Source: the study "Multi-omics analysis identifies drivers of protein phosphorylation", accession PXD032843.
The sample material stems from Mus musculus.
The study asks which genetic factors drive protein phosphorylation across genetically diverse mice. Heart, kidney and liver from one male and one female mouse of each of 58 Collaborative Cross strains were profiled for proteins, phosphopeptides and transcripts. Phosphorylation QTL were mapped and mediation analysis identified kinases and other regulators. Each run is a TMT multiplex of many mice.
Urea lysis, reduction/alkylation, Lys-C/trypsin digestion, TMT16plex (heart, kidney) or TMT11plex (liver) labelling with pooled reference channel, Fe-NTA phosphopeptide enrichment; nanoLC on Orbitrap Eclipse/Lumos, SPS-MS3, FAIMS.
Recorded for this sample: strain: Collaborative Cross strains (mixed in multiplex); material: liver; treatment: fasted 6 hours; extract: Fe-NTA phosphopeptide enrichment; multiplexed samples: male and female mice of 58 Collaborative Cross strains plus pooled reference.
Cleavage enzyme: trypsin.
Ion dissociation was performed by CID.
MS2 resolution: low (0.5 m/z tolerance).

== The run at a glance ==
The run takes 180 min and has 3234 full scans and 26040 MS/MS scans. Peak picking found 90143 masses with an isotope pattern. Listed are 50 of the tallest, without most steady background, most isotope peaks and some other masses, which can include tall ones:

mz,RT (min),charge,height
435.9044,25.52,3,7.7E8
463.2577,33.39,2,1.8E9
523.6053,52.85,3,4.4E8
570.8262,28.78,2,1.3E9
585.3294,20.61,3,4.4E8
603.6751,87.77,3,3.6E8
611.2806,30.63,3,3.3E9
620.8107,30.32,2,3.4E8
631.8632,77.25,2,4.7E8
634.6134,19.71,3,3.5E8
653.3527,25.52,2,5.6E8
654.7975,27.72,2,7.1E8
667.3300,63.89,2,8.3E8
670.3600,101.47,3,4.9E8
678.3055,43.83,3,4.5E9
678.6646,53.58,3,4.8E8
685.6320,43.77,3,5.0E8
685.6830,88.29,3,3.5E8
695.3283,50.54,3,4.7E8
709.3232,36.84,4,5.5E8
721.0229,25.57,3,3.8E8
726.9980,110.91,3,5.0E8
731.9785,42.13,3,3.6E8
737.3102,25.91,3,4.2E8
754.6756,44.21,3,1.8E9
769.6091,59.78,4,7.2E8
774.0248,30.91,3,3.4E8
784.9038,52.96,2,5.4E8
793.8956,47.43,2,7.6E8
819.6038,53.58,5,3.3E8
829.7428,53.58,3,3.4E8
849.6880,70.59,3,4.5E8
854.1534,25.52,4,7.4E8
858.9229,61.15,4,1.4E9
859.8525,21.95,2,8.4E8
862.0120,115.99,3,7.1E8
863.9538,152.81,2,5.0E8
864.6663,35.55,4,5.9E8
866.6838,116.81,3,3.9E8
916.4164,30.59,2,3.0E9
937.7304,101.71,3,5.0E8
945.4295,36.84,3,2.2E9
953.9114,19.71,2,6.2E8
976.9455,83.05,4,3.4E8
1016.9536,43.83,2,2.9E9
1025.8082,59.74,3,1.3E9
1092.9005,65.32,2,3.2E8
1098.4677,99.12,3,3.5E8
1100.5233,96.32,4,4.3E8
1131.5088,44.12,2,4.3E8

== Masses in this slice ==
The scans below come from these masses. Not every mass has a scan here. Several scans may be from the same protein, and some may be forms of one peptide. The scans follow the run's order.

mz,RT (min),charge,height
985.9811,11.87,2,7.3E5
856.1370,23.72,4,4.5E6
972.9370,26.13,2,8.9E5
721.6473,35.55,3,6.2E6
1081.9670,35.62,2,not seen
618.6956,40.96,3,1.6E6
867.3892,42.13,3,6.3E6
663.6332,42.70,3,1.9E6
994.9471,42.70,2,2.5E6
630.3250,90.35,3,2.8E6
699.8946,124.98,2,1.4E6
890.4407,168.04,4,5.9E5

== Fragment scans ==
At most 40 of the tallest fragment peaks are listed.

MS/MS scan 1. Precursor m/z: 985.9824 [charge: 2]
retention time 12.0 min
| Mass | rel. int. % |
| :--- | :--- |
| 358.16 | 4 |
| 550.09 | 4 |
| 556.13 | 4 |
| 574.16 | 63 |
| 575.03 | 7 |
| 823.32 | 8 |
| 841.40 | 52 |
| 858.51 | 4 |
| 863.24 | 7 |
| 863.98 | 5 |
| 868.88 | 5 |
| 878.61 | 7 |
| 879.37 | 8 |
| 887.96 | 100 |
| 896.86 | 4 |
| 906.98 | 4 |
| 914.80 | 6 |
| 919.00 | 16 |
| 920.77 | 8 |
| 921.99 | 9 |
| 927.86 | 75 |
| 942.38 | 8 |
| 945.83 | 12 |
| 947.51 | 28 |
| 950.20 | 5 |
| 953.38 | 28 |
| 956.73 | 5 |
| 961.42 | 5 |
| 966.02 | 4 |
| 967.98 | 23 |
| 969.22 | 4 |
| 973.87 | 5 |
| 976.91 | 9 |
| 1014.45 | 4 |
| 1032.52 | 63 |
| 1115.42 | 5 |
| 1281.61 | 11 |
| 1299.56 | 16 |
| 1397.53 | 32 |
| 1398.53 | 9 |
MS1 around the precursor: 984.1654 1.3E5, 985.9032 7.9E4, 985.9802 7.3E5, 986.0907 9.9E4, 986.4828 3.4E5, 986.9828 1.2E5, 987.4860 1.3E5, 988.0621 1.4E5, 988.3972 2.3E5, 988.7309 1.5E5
Top candidate: (tmt)-QTDPST(ph)PQQESSK(tmt) [fair]; (tmt)-QTDPS(ph)TPQQESSK(tmt) [speculative]
Interpreted peaks (first sequence):
ion	m/z
y3+	550.09
b3-H2O+	556.13
b3+	574.16
b3+ isotope	575.03
b6-H3PO4+	841.40
precursor-H2O++	976.91
y7-H2O+	1014.45
y7+	1032.52
y8-H3PO4+	1115.42
y10-H3PO4+	1299.56
y10+	1397.53
y10+ isotope	1398.53

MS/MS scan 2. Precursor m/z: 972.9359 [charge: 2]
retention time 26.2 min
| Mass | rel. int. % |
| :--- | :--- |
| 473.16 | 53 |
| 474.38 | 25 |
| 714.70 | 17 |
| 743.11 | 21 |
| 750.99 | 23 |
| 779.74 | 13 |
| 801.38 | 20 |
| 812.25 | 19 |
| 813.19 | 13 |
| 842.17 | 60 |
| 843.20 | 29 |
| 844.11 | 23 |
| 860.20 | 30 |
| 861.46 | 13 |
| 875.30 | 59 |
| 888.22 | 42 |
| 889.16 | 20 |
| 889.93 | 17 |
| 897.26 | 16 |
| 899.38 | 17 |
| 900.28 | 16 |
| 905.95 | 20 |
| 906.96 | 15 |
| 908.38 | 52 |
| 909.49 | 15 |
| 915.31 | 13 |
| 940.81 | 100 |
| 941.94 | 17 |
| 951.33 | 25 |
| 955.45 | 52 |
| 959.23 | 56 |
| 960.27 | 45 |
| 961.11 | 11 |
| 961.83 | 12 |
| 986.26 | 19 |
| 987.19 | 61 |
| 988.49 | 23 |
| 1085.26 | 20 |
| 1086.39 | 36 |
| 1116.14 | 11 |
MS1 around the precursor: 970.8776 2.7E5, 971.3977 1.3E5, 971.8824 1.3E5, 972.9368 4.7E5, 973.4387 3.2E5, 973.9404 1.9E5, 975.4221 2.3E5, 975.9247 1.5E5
Top candidate: (ac)-SEGESQTVVSSGS(ph)DPK(tmt) [good]; (ac)-SEGESQTVVSS(ph)GSDPK(tmt) [speculative]
Interpreted peaks (first sequence):
ion	m/z
y2+	473.16
b7-H2O+	743.11
y12++	750.99
y6-H3PO4+	801.38
y5+	812.25
b8-H2O+	842.17
b8+	860.20
y7-H3PO4+	888.22
y7-H3PO4+ isotope	889.16
y6+ or y15-H2O++	899.38
y15++	908.38
b9+	959.23
y7+	986.26
y8+	1085.26
y9-H3PO4+	1086.39

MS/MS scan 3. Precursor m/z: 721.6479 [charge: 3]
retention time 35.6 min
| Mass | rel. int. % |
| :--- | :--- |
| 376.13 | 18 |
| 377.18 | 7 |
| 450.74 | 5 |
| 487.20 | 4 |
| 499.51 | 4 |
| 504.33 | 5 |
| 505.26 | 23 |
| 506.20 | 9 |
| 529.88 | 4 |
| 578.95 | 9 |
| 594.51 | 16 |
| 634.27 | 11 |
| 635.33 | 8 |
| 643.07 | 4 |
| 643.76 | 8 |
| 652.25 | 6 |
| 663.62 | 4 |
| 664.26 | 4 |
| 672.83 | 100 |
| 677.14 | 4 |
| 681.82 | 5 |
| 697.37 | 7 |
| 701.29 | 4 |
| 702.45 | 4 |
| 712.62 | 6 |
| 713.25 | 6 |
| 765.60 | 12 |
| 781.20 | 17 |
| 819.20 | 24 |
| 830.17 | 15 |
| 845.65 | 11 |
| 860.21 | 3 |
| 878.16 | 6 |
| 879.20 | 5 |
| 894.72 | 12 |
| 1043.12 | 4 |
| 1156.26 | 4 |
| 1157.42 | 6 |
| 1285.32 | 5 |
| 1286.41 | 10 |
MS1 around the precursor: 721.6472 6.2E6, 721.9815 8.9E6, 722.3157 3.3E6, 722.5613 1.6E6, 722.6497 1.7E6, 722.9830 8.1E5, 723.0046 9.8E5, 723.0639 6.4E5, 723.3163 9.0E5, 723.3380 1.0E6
Top candidate: (tmt)-AS(ph)EDESDLEDEEEK(tmt) [fair]; (tmt)-ASEDES(ph)DLEDEEEK(tmt) [speculative]
Interpreted peaks (first sequence):
ion	m/z
y1+	376.13
y2-H2O+	487.20
y6++	504.33
y2+	505.26
y2+ isotope	506.20
b8-H3PO4++	529.88
b8++	578.95
b9-H3PO4++	594.51
y3+	634.27
b11++	765.60
b12-H3PO4++	781.20
b6-H3PO4+ or b12++	830.17
b13-H3PO4++	845.65
y5+	878.16
b13++	894.72
b7+	1043.12
b8+	1156.26
b9+	1285.32

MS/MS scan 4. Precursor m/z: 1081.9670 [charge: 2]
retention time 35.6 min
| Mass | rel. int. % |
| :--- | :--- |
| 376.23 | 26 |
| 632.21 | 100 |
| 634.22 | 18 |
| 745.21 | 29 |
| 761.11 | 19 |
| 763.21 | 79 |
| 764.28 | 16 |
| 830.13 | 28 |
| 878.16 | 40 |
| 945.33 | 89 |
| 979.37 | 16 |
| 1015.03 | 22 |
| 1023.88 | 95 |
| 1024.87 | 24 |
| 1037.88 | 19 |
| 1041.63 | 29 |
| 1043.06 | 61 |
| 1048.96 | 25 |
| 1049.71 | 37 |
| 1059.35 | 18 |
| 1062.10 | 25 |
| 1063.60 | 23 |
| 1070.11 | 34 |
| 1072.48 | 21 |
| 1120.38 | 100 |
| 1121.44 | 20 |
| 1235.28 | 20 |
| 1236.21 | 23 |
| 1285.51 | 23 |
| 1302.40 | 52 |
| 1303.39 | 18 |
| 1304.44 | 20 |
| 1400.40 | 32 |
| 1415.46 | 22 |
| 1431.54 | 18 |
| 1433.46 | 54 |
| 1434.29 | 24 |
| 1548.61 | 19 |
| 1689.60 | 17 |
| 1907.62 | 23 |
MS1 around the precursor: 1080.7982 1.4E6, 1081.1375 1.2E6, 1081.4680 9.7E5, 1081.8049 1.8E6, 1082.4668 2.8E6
Top candidate: (tmt)-ASEDES(ph)DLEDEEEK(tmt) [firm]
Interpreted peaks:
ion	m/z
y1+	376.23
b4+	632.21
y3+	634.22
y4-H2O+	745.21
b5+	761.11
y4+	763.21
y4+ isotope	764.28
b6-H3PO4+	830.13
y5+	878.16
b7-H3PO4+	945.33
b7+	1043.06
y7+	1120.38
y7+ isotope	1121.44
y8+	1235.28
b9+	1285.51
b10-H3PO4+	1302.40
b10-H3PO4+ isotope	1303.39
y9-H3PO4+	1304.44
b10+	1400.40
b11-H3PO4+	1431.54
y10-H3PO4+	1433.46
y10-H3PO4+ isotope	1434.29
y11-H3PO4+	1548.61
b13-H3PO4+	1689.60

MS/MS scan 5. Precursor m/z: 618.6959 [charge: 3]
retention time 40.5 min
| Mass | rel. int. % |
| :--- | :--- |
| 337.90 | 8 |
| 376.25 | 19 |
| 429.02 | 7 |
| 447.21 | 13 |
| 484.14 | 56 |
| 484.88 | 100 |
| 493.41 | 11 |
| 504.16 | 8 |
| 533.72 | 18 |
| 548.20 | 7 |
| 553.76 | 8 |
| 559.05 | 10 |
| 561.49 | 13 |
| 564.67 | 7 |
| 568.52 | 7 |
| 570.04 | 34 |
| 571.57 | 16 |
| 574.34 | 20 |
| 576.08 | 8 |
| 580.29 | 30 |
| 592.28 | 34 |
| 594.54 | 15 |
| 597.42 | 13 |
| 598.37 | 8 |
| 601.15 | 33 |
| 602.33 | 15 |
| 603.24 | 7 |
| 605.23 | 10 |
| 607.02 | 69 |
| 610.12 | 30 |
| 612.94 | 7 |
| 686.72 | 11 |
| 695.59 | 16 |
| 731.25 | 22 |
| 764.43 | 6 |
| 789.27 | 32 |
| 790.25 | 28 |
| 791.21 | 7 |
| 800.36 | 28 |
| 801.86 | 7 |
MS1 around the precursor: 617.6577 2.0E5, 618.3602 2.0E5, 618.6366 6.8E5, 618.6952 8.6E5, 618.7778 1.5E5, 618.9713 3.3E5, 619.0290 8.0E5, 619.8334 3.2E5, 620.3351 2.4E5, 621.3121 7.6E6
Top candidate: (tmt)-SK(tmt)PLT(ph)PSTGAK(tmt) [good]
Interpreted peaks:
ion	m/z
y1+	376.25
y2+	447.21
b5-H3PO4++	484.14
y8-H3PO4++	493.41
y3+	504.16
y4+	605.23
precursor-H2O+++	612.94
y6+	789.27

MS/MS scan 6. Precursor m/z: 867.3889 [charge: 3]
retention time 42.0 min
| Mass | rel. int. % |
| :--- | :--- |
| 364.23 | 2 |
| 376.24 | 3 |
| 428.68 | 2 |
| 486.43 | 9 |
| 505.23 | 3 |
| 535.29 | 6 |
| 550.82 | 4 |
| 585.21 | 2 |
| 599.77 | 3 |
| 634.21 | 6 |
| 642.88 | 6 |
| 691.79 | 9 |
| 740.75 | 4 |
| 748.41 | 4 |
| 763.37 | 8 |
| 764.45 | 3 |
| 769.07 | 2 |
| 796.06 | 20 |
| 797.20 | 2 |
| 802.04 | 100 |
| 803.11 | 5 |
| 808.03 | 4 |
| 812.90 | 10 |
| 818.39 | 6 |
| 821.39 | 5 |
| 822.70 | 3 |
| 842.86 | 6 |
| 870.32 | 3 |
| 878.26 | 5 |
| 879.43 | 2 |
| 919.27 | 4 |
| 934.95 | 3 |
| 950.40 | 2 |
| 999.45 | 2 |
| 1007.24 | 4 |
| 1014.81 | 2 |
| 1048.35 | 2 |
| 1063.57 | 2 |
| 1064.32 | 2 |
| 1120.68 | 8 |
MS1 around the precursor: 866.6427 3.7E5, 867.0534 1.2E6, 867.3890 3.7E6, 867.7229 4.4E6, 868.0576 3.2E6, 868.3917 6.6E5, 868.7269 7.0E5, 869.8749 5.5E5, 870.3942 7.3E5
Compared with scan 4, this peptide measures about 437.23 Da heavier. The peaks in common include that scan's y1+, y4+ and y5+.
Top candidate: (tmt)-K(tmt)AS(ph)EDES(ph)DLEDEEEK(tmt) [firm]
Interpreted peaks:
ion	m/z
b3-H3PO4++	364.23
y1+	376.24
b5-H3PO4++	486.43
y2+	505.23
b5++	535.29
b6-H3PO4++	550.82
b6++	599.77
b8-H3PO4++	691.79
b8++	740.75
b9-H3PO4++	748.41
y4+	763.37
y4+ isotope	764.45
b10-H3PO4++	812.90
b11-H3PO4++	870.32
y5+	878.26
y5+ isotope	879.43
b11++	919.27
b12-H3PO4++	934.95
b13-H3PO4++	999.45

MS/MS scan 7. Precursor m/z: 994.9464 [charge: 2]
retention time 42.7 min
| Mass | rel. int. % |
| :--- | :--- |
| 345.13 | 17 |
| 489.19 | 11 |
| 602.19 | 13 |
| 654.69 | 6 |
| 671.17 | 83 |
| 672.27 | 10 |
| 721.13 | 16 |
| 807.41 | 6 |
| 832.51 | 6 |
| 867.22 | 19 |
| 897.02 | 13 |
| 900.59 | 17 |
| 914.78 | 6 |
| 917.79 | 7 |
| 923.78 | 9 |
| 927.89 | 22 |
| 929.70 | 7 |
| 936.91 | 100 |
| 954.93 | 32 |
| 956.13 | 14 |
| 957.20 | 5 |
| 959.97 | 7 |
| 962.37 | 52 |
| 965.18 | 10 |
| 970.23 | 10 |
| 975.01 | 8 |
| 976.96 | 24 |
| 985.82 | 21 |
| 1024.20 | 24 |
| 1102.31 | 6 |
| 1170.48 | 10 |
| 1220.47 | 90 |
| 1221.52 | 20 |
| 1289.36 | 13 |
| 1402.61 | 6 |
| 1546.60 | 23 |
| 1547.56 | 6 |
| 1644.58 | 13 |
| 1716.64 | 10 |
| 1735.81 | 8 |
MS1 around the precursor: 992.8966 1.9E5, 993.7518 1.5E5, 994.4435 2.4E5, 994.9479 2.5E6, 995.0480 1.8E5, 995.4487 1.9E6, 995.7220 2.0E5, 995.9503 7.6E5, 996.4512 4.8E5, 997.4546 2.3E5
Top candidate: (tmt)-DGSIS(ph)PVSSEC(cam)SAVER [firm]
Interpreted peaks:
ion	m/z
b1+	345.13
b3+	489.19
b4+	602.19
b5-H3PO4+	671.17
b5-H3PO4+ isotope	672.27
y6+	721.13
b7-H3PO4+	867.22
y8+	936.91
b7+	965.18
precursor-H2O++	985.82
y9+	1024.20
b10-H3PO4+	1170.48
y11+	1220.47
y11+ isotope	1221.52
y12-H3PO4+	1289.36
y13-H3PO4+	1402.61
y15-H3PO4+	1546.60
y15-H3PO4+ isotope	1547.56
y15+	1644.58
b15-H3PO4+	1716.64

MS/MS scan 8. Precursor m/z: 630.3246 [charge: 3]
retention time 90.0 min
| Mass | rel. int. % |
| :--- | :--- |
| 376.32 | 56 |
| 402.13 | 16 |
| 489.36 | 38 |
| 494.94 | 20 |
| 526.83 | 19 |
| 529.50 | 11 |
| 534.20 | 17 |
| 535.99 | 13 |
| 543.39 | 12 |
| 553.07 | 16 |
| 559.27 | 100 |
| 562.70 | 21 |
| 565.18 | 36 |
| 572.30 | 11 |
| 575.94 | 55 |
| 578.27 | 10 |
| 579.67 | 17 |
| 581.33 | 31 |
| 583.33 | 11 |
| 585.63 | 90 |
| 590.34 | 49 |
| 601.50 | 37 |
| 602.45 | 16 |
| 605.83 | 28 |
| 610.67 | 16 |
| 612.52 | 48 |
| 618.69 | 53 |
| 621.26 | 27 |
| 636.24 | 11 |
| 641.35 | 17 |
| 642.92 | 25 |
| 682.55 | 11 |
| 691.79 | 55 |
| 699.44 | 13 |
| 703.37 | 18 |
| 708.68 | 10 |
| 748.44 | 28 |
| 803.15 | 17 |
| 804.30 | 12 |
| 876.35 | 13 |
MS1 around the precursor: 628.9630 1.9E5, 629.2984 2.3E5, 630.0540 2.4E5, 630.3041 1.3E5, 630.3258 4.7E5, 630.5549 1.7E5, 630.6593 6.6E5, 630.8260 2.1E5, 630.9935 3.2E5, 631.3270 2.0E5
Top candidate: (tmt)-HS(ph)SIS(ph)PSTLTLK(tmt) [tentative]; (tmt)-HSS(ph)IS(ph)PSTLTLK(tmt) [speculative]
Interpreted peaks (first sequence):
ion	m/z
y1+	376.32
b5-H3PO4++	402.13
y2+	489.36
y7++	494.94
y8-H3PO4++	529.50
b2+	534.20
b7++	543.39
y8++	578.27
y3+	590.34
b9-H3PO4++	601.50
b3+	621.26
b9-H2O++	641.35
b10-H2O++	691.79
y4+	703.37
b11-H2O++	748.44

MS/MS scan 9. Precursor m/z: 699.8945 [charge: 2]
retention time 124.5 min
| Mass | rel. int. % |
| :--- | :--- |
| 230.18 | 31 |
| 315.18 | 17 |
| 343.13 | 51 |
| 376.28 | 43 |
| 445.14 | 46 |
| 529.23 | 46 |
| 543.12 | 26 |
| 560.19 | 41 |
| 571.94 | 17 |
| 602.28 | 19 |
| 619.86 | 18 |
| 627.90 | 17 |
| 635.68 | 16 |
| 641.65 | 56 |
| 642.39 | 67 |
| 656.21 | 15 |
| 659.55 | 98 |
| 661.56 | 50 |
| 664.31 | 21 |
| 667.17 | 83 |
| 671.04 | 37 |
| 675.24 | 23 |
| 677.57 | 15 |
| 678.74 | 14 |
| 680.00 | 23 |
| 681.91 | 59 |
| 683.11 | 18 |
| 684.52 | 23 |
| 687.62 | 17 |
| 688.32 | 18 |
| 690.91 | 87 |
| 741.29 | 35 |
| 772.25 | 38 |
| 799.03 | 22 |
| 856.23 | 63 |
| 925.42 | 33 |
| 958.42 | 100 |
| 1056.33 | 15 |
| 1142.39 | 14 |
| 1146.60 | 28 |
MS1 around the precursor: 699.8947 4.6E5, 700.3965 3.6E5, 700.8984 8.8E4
Top candidate: (tmt)-IWLVDS(ph)K(tmt) [firm]
Interpreted peaks:
ion	m/z
a1+	315.18
b1+	343.13
y1+	376.28
y2-H3PO4+	445.14
b2+	529.23
y2+	543.12
y3-H3PO4+	560.19
b3+	642.39
precursor-H2O++	690.91
b4+	741.29
y5-H3PO4+	772.25
b5+	856.23
b6-H3PO4+	925.42
y6-H3PO4+	958.42
y6+	1056.33

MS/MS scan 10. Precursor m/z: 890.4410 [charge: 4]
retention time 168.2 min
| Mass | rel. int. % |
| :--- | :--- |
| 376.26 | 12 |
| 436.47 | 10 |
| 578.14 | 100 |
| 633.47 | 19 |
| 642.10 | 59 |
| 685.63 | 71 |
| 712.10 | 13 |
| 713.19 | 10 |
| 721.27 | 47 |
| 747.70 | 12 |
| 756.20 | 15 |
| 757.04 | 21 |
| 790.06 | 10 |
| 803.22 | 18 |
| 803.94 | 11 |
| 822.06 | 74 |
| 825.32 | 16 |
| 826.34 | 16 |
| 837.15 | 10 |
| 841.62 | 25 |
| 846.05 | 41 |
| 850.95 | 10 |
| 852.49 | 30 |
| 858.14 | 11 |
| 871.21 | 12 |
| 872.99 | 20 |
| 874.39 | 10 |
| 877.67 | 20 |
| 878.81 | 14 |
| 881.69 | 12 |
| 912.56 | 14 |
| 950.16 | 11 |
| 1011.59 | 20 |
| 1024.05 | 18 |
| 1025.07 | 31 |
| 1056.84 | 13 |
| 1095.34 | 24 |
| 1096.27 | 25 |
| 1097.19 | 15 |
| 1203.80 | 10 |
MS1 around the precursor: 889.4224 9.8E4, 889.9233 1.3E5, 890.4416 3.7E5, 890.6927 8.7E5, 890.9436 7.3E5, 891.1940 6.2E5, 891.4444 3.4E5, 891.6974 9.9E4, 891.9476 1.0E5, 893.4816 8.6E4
Top candidate: (ac)-ADEVALALQAAGS(ph)PSAAAAMEAASQPADEPLRK(tmt) [fair]; (ac)-ADEVALALQAAGSPS(ph)AAAAMEAASQPADEPLRK(tmt) [speculative]
Interpreted peaks (first sequence):
ion	m/z
y1+	376.26
y8++	578.14
y9++	642.10
b7+	712.10
y11++	721.27
y12++	756.20
y21+++	803.22
y22+++	822.06
b8+	825.32
y5+	871.21
b11+ or b23++	1095.34
y21++	1203.80

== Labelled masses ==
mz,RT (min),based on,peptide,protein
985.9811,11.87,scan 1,(tmt)-QTDPST(ph)PQQESSK(tmt) (site uncertain),Cdk13
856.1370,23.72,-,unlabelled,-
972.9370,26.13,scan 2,(ac)-SEGESQTVVSSGS(ph)DPK(tmt) (site uncertain),Nrbp1
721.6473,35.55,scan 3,(tmt)-AS(ph)EDESDLEDEEEK(tmt) (site uncertain),Mcm3
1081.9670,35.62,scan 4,(tmt)-ASEDES(ph)DLEDEEEK(tmt),Mcm3
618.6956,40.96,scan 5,(tmt)-SK(tmt)PLT(ph)PSTGAK(tmt),Cdk13
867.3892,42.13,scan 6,(tmt)-K(tmt)AS(ph)EDES(ph)DLEDEEEK(tmt),Mcm3
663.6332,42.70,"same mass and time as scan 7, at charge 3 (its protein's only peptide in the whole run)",(tmt)-DGSIS(ph)PVSSEC(cam)SAVER,Zbtb44 (rests on one peptide)
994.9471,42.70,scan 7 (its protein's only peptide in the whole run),(tmt)-DGSIS(ph)PVSSEC(cam)SAVER,Zbtb44 (rests on one peptide)
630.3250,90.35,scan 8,(tmt)-HS(ph)SIS(ph)PSTLTLK(tmt) (site uncertain),Cdk13
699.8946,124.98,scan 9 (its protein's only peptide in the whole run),(tmt)-IWLVDS(ph)K(tmt),Me1 (rests on one peptide)
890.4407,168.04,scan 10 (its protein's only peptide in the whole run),(ac)-ADEVALALQAAGS(ph)PSAAAAMEAASQPADEPLRK(tmt) (site uncertain),Sirt1 (rests on one peptide)

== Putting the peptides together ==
- Scans 1, 5 and 8: 3 peptides of Cyclin-dependent kinase 13 (Cdk13, Q69ZA1). These scans cover residues 436-447, 584-594 and 1142-1154 of its 1511 residues.
- Scans 3, 4 and 6: 2 peptides of DNA replication licensing factor MCM3 (Mcm3, P25206). These scans cover residues 666-680 of its 812 residues.